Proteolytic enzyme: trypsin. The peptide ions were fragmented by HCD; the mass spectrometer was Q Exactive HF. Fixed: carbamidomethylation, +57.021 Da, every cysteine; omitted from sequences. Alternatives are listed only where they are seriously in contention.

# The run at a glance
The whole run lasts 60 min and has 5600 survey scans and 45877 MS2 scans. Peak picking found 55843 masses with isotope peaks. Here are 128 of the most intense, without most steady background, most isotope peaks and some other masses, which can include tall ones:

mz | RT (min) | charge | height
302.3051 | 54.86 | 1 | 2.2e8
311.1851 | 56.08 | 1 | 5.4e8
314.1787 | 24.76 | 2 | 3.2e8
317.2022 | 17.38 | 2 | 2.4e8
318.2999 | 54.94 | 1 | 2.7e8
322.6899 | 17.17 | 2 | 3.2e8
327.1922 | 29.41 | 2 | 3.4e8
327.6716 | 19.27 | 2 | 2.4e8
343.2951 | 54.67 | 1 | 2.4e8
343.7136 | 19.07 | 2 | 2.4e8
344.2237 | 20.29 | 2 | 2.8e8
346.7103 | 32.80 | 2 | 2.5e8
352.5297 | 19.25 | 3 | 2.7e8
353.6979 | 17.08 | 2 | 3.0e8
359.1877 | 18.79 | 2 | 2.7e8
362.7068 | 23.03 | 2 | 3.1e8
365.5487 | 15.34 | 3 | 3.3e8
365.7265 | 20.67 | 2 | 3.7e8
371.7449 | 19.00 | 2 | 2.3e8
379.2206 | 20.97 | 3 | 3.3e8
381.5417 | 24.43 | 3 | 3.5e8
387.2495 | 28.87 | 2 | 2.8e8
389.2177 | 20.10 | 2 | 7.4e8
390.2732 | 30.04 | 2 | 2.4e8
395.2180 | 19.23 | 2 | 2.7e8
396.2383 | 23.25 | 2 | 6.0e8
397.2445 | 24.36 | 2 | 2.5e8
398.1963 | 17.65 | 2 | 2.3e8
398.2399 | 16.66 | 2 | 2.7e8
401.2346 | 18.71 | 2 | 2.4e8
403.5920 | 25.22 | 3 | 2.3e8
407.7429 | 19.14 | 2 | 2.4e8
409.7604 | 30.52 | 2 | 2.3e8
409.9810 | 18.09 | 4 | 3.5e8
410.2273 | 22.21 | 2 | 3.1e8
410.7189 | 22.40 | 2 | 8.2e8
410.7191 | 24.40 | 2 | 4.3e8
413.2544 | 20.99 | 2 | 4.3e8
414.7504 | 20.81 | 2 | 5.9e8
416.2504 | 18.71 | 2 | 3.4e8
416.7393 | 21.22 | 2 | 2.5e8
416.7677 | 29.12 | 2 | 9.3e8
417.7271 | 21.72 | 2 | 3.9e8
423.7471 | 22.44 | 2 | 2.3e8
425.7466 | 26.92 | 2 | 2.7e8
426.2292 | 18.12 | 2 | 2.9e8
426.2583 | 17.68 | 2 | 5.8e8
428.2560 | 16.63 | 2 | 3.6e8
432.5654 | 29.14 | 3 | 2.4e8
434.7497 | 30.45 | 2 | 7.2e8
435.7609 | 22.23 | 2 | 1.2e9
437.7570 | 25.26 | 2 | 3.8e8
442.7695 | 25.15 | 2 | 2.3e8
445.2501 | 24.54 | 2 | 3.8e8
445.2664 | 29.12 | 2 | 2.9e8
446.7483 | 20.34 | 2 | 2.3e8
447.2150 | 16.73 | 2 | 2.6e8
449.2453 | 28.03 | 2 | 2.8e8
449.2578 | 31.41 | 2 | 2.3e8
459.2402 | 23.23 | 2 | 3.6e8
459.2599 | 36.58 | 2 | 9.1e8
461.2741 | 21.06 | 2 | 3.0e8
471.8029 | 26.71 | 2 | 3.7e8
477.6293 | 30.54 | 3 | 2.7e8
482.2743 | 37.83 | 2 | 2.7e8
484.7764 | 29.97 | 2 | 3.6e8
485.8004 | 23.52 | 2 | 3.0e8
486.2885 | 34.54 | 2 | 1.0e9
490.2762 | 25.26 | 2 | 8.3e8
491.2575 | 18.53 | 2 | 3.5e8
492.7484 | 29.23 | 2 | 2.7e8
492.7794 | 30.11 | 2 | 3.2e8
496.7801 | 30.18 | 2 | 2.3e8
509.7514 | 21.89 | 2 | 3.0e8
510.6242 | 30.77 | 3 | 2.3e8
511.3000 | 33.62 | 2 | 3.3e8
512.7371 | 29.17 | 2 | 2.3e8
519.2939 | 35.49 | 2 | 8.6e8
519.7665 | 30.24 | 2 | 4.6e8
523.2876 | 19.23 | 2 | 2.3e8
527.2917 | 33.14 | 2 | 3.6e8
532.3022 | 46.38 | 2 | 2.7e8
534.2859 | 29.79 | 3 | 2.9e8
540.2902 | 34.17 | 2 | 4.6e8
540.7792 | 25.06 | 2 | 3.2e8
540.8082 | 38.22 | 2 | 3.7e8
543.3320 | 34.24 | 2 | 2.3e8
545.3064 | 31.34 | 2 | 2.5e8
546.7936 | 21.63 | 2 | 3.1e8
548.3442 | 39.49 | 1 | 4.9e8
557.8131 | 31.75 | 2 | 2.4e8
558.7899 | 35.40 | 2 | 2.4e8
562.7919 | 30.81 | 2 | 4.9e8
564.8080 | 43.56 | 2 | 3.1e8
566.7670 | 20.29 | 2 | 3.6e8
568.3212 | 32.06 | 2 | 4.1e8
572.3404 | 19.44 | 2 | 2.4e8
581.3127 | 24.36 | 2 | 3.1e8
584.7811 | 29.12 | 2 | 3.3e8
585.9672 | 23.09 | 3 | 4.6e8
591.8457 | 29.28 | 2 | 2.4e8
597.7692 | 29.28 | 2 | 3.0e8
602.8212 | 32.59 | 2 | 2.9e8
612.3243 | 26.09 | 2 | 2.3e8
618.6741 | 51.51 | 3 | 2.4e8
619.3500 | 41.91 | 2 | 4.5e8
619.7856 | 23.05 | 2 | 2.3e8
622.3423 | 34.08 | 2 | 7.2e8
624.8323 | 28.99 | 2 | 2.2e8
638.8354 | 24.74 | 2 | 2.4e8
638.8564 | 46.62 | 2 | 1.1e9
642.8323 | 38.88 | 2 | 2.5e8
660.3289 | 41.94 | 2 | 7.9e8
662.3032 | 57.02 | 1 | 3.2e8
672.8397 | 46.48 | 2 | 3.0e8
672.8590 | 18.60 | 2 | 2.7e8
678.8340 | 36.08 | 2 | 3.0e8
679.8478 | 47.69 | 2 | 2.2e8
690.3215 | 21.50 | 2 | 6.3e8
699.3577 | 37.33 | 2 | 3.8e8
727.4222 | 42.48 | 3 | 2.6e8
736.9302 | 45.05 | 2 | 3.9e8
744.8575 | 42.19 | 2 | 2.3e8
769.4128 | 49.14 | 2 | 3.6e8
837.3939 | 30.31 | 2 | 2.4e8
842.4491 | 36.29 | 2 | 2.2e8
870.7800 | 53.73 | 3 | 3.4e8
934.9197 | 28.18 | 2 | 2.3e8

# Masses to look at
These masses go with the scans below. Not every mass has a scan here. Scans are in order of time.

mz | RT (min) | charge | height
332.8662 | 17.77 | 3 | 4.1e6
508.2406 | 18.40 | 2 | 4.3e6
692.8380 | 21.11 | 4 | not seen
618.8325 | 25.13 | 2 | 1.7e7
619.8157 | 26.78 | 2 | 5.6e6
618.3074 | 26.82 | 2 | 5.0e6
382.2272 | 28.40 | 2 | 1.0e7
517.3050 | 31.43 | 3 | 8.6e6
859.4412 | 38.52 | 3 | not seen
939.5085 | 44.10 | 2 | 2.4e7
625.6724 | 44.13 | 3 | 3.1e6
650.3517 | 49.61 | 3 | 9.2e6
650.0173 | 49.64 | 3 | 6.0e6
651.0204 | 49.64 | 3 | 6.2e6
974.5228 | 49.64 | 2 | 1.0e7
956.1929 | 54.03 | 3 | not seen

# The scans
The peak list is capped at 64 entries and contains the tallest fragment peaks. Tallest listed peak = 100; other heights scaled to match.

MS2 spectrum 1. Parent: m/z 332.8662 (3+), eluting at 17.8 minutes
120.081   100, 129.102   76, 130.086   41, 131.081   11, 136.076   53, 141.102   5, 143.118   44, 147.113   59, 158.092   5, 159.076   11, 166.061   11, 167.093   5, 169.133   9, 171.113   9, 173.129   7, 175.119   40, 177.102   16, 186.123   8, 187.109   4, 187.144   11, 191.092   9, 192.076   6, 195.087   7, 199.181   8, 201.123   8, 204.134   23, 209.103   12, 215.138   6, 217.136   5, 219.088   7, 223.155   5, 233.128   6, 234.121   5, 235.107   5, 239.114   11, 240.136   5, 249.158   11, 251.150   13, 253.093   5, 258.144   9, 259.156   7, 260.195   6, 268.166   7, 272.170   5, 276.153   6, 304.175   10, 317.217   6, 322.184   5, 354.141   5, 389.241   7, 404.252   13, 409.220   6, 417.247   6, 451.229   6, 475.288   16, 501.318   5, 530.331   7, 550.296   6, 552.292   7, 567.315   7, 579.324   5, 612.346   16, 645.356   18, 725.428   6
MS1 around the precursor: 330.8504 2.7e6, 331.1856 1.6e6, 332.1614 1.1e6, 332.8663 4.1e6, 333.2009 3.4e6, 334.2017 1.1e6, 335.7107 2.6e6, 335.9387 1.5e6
Rank 1: HILQTSIGK - high
Marked peaks:
129.102 y1-H2O
130.086 y1-NH3
147.113 y1
186.123 y2-H2O
187.109 y2-NH3
204.134 y2
223.155 a2
251.150 b2
317.217 y3
404.252 y4

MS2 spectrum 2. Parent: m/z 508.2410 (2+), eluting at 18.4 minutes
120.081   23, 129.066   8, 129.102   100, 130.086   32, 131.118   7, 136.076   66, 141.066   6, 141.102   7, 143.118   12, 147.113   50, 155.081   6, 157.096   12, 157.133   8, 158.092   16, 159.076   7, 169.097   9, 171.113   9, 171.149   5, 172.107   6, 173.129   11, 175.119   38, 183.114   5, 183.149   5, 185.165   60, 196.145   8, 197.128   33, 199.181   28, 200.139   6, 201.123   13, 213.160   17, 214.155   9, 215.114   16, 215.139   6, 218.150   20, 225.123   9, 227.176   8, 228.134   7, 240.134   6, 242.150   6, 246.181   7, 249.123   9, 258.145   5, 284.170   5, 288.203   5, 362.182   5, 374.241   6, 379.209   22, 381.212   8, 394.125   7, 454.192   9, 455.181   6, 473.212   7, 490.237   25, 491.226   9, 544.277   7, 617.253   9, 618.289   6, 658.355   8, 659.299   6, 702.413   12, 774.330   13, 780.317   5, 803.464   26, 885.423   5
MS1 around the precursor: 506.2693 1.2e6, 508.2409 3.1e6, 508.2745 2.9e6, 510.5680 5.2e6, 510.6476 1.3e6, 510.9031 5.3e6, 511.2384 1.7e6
Rank 1: QLDDYYAK - very high
Marked peaks:
129.102 y1-H2O
130.086 y1-NH3
136.076 Y immonium
147.113 y1
200.139 y2-H2O
201.123 y2-NH3
214.155 a2
218.150 y2
225.123 b2-NH3
242.150 b2
381.212 y3
394.125 internal DDY
454.192 b4-H2O
455.181 b4-NH3
544.277 y4
617.253 b5-H2O
659.299 y5
774.330 y6
780.317 b6-H2O

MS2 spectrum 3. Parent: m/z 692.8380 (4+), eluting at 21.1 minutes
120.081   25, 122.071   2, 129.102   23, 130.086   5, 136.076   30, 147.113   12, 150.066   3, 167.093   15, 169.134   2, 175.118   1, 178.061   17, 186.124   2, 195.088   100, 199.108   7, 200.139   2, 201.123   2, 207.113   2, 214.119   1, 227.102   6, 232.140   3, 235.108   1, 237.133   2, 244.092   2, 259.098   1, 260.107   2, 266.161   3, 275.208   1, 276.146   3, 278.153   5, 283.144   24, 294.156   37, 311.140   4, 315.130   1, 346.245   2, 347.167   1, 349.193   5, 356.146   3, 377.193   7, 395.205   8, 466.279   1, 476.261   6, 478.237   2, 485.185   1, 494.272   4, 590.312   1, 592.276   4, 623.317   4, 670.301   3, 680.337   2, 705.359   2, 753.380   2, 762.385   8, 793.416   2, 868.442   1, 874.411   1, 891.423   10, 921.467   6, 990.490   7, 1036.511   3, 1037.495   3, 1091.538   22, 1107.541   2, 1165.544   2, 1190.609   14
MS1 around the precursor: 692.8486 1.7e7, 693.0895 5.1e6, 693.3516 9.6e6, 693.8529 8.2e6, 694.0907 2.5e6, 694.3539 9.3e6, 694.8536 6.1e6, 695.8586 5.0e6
Rank 1: FYPEEEGKPVGIEKEDPAYEDAKK - high
Marked peaks:
120.081 F immonium
129.102 y1-H2O
130.086 y1-NH3
136.076 Y immonium
147.113 y1
275.208 y2
283.144 a2
311.140 b2
346.245 y3
356.146 internal PEE
377.193 y6++
485.185 internal PEEE
590.312 y5
670.301 internal PEEEGK
753.380 y6
921.467 y8
1107.541 y20-H2O++
1165.544 y10

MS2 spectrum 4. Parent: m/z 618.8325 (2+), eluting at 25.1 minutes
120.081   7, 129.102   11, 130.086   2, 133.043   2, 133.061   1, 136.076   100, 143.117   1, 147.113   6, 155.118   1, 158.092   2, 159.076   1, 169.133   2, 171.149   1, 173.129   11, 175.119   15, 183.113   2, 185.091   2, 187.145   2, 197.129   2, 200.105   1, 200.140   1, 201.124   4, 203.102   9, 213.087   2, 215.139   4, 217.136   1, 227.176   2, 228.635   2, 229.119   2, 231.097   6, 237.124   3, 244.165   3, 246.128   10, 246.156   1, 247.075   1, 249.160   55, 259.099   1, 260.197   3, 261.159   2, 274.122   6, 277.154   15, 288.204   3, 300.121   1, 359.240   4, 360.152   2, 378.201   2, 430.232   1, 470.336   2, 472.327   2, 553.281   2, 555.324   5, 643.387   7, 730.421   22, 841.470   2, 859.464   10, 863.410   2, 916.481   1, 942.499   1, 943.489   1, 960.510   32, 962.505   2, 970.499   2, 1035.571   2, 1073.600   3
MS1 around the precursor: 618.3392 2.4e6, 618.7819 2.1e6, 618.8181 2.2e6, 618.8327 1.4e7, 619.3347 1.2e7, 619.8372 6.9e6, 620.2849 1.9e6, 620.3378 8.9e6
Rank 1: YLTESGNLAIR - very high
Marked peaks:
136.076 Y immonium
158.092 y1-NH3
175.119 y1
187.145 internal LT-CO
197.129 internal LT-H2O
203.102 internal TE-CO
213.087 internal TE-H2O
215.139 internal LT
231.097 internal TE
249.160 a2
277.154 b2
288.204 y2
359.240 y3
378.201 b3
430.232 y8++
472.327 y4
643.387 y6
730.421 y7
859.464 y8
942.499 y9-H2O
943.489 y9-NH3
960.510 y9
1073.600 y10

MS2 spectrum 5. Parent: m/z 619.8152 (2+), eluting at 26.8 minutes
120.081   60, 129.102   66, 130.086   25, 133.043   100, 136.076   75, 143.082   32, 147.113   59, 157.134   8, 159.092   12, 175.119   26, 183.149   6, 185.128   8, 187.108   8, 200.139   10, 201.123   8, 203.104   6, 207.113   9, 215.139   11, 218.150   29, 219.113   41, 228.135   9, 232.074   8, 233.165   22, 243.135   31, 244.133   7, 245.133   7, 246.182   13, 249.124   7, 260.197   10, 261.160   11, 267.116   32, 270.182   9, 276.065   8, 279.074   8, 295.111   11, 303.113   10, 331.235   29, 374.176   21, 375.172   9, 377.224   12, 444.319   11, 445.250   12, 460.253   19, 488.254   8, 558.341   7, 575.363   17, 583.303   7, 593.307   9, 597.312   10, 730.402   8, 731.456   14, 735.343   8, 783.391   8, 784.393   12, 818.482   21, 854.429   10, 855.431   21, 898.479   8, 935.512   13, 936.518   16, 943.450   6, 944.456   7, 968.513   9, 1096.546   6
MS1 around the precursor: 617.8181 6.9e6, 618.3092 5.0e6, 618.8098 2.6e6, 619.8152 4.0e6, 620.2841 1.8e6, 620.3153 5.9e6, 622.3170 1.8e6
Rank 1: AACDSGVMILAK picked at isotope +3 - very high
Marked peaks:
129.102 y1-H2O
130.086 y1-NH3
133.043 C(cam) immonium
143.082 b2
147.113 y1
200.139 y2-H2O
201.123 y2-NH3
218.150 y2
303.113 b3
331.235 y3
375.172 internal SGVM
444.319 y4
575.363 y5
731.456 y7
818.482 y8

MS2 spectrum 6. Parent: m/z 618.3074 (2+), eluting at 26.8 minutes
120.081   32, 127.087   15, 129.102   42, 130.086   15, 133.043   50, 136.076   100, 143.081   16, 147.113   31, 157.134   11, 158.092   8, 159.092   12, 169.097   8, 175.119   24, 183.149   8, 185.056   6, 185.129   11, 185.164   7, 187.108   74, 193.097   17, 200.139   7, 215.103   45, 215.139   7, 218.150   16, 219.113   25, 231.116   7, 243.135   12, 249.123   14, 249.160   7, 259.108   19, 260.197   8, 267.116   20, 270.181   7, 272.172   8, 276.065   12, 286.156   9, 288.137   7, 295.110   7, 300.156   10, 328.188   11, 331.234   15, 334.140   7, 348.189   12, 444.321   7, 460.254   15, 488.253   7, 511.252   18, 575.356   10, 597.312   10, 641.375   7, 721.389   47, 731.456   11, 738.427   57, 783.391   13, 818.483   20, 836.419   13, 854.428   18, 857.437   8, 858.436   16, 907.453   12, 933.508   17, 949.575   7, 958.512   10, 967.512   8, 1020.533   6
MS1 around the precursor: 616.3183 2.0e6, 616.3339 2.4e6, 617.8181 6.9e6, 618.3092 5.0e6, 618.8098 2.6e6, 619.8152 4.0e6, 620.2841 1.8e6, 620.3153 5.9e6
Rank 1: AACDSGVMILAK - high
Marked peaks:
129.102 y1-H2O
130.086 y1-NH3
133.043 C(cam) immonium
143.081 b2
147.113 y1
200.139 y2-H2O
218.150 y2
331.234 y3
444.321 y4
575.356 y5
731.456 y7
818.483 y8
933.508 y9

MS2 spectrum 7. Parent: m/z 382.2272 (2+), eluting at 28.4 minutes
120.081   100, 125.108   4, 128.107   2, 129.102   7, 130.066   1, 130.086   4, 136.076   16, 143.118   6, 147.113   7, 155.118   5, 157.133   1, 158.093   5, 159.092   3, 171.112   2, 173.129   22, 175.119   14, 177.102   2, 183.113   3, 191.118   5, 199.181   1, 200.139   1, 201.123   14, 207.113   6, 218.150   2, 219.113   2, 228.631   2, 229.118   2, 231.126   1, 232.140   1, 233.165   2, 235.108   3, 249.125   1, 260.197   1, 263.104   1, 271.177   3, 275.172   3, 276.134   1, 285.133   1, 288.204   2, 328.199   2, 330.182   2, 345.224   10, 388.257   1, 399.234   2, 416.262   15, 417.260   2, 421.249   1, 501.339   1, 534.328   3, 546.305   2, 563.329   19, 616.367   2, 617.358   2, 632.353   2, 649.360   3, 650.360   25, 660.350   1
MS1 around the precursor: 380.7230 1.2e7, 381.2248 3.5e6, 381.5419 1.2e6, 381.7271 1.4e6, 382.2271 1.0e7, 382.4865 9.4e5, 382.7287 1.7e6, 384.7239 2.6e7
Rank 1: LSFAGLR - very high
Marked peaks:
120.081 F immonium
143.118 internal GL-CO
158.093 y1-NH3
171.112 internal GL
173.129 a2
175.119 y1
183.113 b2-H2O
191.118 internal FA-CO
201.123 b2
207.113 internal SF-CO
219.113 internal FA
235.108 internal SF
271.177 y2-NH3
276.134 internal FAG
288.204 y2
328.199 y3-NH3
330.182 b3-H2O
345.224 y3
399.234 y4-NH3
416.262 y4
546.305 y5-NH3
563.329 y5
632.353 y6-H2O
650.360 y6

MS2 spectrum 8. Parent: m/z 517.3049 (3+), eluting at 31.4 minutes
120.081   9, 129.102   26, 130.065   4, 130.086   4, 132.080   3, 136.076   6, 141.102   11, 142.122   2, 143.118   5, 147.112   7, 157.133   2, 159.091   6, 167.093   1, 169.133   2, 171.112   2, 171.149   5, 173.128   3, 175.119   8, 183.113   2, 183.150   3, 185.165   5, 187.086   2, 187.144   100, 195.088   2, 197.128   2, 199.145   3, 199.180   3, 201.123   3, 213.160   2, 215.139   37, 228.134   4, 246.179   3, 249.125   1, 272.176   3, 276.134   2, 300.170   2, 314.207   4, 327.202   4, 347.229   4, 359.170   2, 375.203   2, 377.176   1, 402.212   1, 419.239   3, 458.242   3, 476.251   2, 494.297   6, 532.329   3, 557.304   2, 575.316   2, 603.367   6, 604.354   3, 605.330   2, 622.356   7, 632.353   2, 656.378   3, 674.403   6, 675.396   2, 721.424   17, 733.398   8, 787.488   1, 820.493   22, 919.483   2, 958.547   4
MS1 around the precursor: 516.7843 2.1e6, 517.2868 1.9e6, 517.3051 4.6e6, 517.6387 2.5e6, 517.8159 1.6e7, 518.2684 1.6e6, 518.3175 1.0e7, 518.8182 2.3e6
Rank 1: KVGIGHGNLAAMLLR - low; KVGLGHGNLAAMLLR - low
The I/L forms fit the peaks equally well.
Marked peaks (best match):
175.119 y1
532.329 y4
575.316 b12++
603.367 y5
632.353 b7-NH3
674.403 y6
787.488 y7
958.547 y9

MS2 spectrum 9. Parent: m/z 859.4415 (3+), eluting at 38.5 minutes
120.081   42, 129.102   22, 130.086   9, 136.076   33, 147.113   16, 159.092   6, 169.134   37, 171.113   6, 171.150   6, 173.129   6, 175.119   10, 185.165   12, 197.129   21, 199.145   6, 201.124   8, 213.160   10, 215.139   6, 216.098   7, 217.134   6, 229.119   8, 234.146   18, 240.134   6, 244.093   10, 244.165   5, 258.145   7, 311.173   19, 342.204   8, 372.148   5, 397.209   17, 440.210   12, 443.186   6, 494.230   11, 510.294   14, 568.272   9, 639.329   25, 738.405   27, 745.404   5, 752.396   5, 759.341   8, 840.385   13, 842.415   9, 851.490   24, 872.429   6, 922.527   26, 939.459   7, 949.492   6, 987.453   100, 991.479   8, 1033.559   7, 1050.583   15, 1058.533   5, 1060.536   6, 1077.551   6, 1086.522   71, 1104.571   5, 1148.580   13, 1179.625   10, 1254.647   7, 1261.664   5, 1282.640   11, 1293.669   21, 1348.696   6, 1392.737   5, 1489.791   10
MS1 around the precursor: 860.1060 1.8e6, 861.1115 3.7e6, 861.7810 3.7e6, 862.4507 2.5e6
Rank 1: FPNRDEIDVPVNEQAIVELYSK picked at isotope +1 - very high
Marked peaks:
120.081 F immonium
129.102 y1-H2O
130.086 y1-NH3
136.076 Y immonium
147.113 y1
169.134 internal VP-CO
185.165 internal IV-CO
197.129 internal VP
201.124 internal ID-CO
213.160 internal IV
216.098 internal NE-CO
217.134 a2
229.119 internal ID
234.146 y2
244.093 internal NE
311.173 internal PVN
342.204 internal IVE
397.209 y3
443.186 internal NEQA
494.230 b8++
510.294 y4
568.272 internal PVNEQ
639.329 y5
738.405 y6
745.404 y13++
759.341 b6
851.490 y7
872.429 b7
922.527 y8
987.453 b8
1033.559 y9-NH3
1050.583 y9
1058.533 a9
1086.522 b9
1179.625 y10
1254.647 a11
1282.640 b11
1293.669 y11
1392.737 y12
1489.791 y13

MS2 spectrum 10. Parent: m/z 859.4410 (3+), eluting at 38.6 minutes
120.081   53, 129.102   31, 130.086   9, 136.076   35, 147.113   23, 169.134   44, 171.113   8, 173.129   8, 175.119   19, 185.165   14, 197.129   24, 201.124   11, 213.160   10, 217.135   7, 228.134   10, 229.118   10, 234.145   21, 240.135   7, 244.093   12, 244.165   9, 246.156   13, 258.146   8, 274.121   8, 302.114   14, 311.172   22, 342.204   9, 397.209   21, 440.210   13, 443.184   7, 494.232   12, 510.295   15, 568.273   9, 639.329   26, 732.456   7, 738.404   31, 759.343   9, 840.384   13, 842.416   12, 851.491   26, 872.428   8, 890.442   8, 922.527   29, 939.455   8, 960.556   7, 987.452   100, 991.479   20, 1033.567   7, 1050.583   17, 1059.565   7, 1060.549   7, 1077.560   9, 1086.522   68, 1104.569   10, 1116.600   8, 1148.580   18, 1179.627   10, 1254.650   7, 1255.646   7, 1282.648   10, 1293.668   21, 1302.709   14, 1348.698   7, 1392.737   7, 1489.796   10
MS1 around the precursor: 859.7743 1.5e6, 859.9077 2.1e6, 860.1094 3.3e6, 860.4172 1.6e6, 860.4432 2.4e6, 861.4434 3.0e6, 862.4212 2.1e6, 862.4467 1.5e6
Rank 1: FPNRDEIDVPVNEQAIVELYSK picked at isotope +1 - very high
Marked peaks:
120.081 F immonium
129.102 y1-H2O
130.086 y1-NH3
136.076 Y immonium
147.113 y1
169.134 internal VP-CO
185.165 internal IV-CO
197.129 internal VP
201.124 internal ID-CO
213.160 internal IV
217.135 a2
229.118 internal ID
234.145 y2
244.093 internal NE
311.172 internal PVN
342.204 internal IVE
397.209 y3
494.232 b8++
510.295 y4
568.273 internal PVNEQ
639.329 y5
738.404 y6
759.343 b6
851.491 y7
872.428 b7
922.527 y8
987.452 b8
1033.567 y9-NH3
1050.583 y9
1086.522 b9
1179.627 y10
1254.650 a11
1255.646 a11 M+1
1282.648 b11
1293.668 y11
1392.737 y12
1489.796 y13

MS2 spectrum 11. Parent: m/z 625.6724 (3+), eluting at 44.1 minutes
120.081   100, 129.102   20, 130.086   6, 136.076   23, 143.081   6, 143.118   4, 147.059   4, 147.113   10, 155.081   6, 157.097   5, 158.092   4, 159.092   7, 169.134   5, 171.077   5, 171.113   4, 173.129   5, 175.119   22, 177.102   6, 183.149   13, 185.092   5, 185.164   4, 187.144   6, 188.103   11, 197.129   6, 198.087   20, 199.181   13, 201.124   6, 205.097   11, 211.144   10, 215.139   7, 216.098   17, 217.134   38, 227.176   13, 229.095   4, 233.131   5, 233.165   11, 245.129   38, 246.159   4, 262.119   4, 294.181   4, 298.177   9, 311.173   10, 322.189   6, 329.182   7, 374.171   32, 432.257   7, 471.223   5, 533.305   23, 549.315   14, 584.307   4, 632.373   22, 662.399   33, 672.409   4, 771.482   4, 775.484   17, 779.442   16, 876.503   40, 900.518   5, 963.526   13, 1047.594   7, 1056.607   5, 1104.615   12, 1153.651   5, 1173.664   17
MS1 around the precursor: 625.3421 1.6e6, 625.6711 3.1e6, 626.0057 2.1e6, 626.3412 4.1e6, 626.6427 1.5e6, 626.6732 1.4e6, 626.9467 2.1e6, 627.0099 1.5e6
Rank 1: NTIPFEPLSPFVTSGIR - very high
Marked peaks:
120.081 F immonium
143.118 internal GI-CO
157.097 internal SP-CO
158.092 y1-NH3
171.113 internal GI
173.129 internal LS-CO
175.119 y1
183.149 internal IP-CO
185.092 internal SP
187.144 internal TI-CO
188.103 a2
197.129 internal TI-H2O
198.087 b2-H2O
201.124 internal LS
211.144 internal IP
215.139 internal TI
216.098 b2
217.134 internal PF-CO
245.129 internal PF
298.177 internal PLS
311.173 b3-H2O
329.182 b3
374.171 internal PFE
432.257 y4
471.223 internal PFEP
533.305 y5
584.307 internal PFEPL
632.373 y6
779.442 y7
876.503 y8
963.526 y9
1173.664 y11

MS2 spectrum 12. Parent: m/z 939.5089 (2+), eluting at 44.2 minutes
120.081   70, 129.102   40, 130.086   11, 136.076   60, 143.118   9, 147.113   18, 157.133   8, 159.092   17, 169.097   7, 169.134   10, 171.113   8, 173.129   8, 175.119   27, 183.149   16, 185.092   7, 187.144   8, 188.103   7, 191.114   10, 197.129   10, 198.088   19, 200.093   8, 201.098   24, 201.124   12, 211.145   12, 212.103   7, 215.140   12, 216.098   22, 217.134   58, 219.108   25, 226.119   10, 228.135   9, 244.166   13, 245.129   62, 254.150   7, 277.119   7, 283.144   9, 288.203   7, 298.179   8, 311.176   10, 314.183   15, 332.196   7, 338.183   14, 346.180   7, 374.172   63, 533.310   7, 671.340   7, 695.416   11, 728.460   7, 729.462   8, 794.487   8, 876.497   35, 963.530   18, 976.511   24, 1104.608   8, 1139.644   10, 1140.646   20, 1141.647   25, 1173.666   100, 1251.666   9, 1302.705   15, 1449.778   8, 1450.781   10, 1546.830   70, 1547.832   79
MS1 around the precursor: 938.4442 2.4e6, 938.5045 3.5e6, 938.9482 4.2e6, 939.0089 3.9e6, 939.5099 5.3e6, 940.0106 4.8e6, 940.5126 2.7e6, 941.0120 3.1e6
Rank 1: NTIPFEPLSPFVTSGIR picked at isotope +3 - very high
Marked peaks:
120.081 F immonium
175.119 y1
188.103 a2
198.088 b2-H2O
216.098 b2
288.203 y2
298.179 internal PLS
311.176 b3-H2O
374.172 internal PFE
533.310 y5
671.340 internal PFEPLS
876.497 y8
963.530 y9
1173.666 y11
1302.705 y12
1449.778 y13
1450.781 y13 M+1
1546.830 y14
1547.832 y14 M+1

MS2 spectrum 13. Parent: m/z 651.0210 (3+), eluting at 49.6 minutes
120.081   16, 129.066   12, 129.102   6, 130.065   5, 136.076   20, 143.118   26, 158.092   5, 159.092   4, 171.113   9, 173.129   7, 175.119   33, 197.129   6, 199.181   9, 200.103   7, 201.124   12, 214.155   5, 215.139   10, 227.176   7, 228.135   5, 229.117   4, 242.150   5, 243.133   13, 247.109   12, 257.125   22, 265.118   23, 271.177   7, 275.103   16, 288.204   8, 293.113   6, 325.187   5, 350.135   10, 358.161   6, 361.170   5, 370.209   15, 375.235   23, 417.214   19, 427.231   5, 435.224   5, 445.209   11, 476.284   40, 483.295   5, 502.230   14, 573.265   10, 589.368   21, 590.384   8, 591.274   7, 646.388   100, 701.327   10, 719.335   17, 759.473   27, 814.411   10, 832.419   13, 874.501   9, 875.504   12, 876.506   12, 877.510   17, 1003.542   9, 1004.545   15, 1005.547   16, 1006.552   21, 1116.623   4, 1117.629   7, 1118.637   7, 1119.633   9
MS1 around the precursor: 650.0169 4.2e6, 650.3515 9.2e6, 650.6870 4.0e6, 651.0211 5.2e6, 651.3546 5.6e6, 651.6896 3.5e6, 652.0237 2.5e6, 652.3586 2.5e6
Rank 1: EYGIGAQILEDLGLTSIR picked at isotope +3 - very high
Marked peaks:
129.066 internal GA
136.076 Y immonium
143.118 internal GI-CO
158.092 y1-NH3
171.113 internal GI
173.129 internal SI-CO
175.119 y1
197.129 internal LT-H2O
199.181 internal IL-CO
200.103 internal AQ
201.124 internal SI
214.155 internal QI-CO
215.139 internal LT
227.176 internal IL
228.135 internal GIG
229.117 internal DL
242.150 internal QI
243.133 internal LE
257.125 internal GAQ
265.118 a2
271.177 y2-NH3
275.103 b2-H2O
288.204 y2
293.113 b2
350.135 b3
358.161 internal LED
370.209 internal IGAQ
375.235 y3
445.209 b4-H2O
476.284 y4
502.230 b5-H2O
573.265 b6-H2O
589.368 y5
591.274 b6
646.388 y6
701.327 b7-H2O
719.335 b7
759.473 y7
814.411 b8-H2O
832.419 b8
874.501 y8
875.504 y8 M+1
876.506 y8 M+2
877.510 y8 M+3
1003.542 y9
1004.545 y9 M+1
1005.547 y9 M+2
1006.552 y9 M+3
1116.623 y10
1117.629 y10 M+1
1118.637 y10 M+2
1119.633 y10 M+3

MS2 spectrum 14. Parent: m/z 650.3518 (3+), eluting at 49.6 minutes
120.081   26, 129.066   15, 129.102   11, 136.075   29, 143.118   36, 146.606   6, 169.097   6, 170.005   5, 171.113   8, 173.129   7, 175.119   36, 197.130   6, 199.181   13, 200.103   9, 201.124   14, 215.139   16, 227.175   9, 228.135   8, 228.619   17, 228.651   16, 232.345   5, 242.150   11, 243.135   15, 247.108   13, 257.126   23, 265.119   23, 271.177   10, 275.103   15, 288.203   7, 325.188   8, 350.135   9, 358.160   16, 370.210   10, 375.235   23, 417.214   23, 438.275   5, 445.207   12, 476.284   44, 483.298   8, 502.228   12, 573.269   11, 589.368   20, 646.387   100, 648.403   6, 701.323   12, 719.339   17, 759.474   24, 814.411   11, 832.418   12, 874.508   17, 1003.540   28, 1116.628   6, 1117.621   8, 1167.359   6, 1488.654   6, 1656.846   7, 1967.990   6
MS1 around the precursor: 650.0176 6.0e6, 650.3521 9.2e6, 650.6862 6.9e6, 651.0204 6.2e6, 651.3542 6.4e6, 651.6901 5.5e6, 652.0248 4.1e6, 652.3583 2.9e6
Rank 1: EYGIGAQILEDLGLTSIR picked at isotope +1 - very high
Marked peaks:
129.066 internal GA
136.075 Y immonium
143.118 internal GI-CO
171.113 internal GI
173.129 internal SI-CO
175.119 y1
197.130 internal LT-H2O
199.181 internal IL-CO
200.103 internal AQ
201.124 internal SI
215.139 internal LT
227.175 internal IL
228.135 internal GIG
242.150 internal QI
243.135 internal LE
257.126 internal GAQ
265.119 a2
271.177 y2-NH3
275.103 b2-H2O
288.203 y2
350.135 b3
358.160 internal LED
370.210 internal IGAQ
375.235 y3
445.207 b4-H2O
476.284 y4
502.228 b5-H2O
573.269 b6-H2O
589.368 y5
646.387 y6
701.323 b7-H2O
719.339 b7
759.474 y7
814.411 b8-H2O
832.418 b8
874.508 y8
1003.540 y9
1116.628 y10

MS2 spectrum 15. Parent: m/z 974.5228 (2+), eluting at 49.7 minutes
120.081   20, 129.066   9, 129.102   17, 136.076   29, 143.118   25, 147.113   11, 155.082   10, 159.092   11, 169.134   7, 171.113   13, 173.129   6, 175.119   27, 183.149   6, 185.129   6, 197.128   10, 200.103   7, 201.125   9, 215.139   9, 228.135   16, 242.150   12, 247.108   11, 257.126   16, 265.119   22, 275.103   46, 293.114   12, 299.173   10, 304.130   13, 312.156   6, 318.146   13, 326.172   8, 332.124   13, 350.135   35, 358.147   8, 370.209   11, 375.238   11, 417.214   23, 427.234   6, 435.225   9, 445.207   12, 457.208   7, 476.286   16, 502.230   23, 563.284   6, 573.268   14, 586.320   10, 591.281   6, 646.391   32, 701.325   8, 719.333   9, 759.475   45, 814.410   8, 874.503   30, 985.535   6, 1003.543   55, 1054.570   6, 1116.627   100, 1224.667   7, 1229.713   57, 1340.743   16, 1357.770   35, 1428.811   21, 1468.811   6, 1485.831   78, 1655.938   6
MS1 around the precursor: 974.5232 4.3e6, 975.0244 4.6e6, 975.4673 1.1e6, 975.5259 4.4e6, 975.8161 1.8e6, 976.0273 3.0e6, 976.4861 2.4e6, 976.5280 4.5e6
Rank 1: EYGIGAQILEDLGLTSIR - very high
Marked peaks:
129.066 internal GA
136.076 Y immonium
143.118 internal GI-CO
171.113 internal GI
173.129 internal SI-CO
175.119 y1
197.128 internal LT-H2O
200.103 internal AQ
201.125 internal SI
215.139 internal LT
228.135 internal GIG
242.150 internal QI
257.126 internal GAQ
265.119 a2
275.103 b2-H2O
293.114 b2
299.173 internal GIGA
332.124 b3-H2O
350.135 b3
370.209 internal IGAQ
375.238 y3
445.207 b4-H2O
476.286 y4
502.230 b5-H2O
563.284 a6
573.268 b6-H2O
591.281 b6
646.391 y6
701.325 b7-H2O
719.333 b7
759.475 y7
814.410 b8-H2O
874.503 y8
985.535 y9-H2O
1003.543 y9
1116.627 y10
1229.713 y11
1340.743 y12-NH3
1357.770 y12
1428.811 y13
1468.811 y14-NH3
1485.831 y14
1655.938 y16

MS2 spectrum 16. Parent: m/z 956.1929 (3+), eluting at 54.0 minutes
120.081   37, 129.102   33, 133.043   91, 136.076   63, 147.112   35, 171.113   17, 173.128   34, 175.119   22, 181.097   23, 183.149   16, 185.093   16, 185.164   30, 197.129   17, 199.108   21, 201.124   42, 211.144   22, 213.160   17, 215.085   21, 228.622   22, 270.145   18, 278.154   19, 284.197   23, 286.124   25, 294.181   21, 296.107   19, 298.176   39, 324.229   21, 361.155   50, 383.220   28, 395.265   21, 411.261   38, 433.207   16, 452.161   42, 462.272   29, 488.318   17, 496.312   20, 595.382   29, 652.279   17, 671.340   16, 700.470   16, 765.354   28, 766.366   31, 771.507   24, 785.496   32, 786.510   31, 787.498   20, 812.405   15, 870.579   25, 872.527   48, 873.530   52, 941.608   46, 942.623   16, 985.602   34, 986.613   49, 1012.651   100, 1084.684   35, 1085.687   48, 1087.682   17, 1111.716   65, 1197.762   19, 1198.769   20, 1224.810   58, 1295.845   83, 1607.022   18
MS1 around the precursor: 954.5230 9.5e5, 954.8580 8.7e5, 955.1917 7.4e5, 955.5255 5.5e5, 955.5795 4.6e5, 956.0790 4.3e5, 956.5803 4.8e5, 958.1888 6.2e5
Rank 1: SLCYQLPSLIM(+15.99)DGTAIVISPLIALMK picked at isotope +3 - high
Marked peaks:
129.102 y1-H2O
133.043 C(cam) immonium
136.076 Y immonium
147.112 y1
173.128 a2
201.124 b2
278.154 y2
284.197 internal AIV
298.176 internal LPS
324.229 internal PLI
361.155 b3
395.265 internal PLIA
411.261 internal LPSL
452.161 internal CYQ
462.272 y4
652.279 b5
765.354 b6
785.496 y7
872.527 y8
873.530 y8 M+1
985.602 y9
986.613 y9 M+1
1084.684 y10
1085.687 y10 M+1
1197.762 y11
1198.769 y11 M+1

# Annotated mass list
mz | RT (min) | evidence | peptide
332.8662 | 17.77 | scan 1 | HILQTSIGK
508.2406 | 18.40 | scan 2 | QLDDYYAK
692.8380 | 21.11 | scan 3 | FYPEEEGKPVGIEKEDPAYEDAKK
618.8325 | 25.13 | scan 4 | YLTESGNLAIR
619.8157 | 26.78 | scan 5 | AACDSGVMILAK picked at isotope +3
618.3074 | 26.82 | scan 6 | AACDSGVMILAK
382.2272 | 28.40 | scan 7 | LSFAGLR
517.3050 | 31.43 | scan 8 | KVGIGHGNLAAMLLR (I or L uncertain)
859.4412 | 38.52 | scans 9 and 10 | FPNRDEIDVPVNEQAIVELYSK picked at isotope +1
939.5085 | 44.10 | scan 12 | NTIPFEPLSPFVTSGIR picked at isotope +3
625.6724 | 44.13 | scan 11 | NTIPFEPLSPFVTSGIR
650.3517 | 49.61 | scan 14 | EYGIGAQILEDLGLTSIR picked at isotope +1
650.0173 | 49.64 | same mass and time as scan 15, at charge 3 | EYGIGAQILEDLGLTSIR
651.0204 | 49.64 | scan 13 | EYGIGAQILEDLGLTSIR picked at isotope +3
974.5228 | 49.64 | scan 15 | EYGIGAQILEDLGLTSIR
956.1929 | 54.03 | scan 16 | SLCYQLPSLIM(+15.99)DGTAIVISPLIALMK picked at isotope +3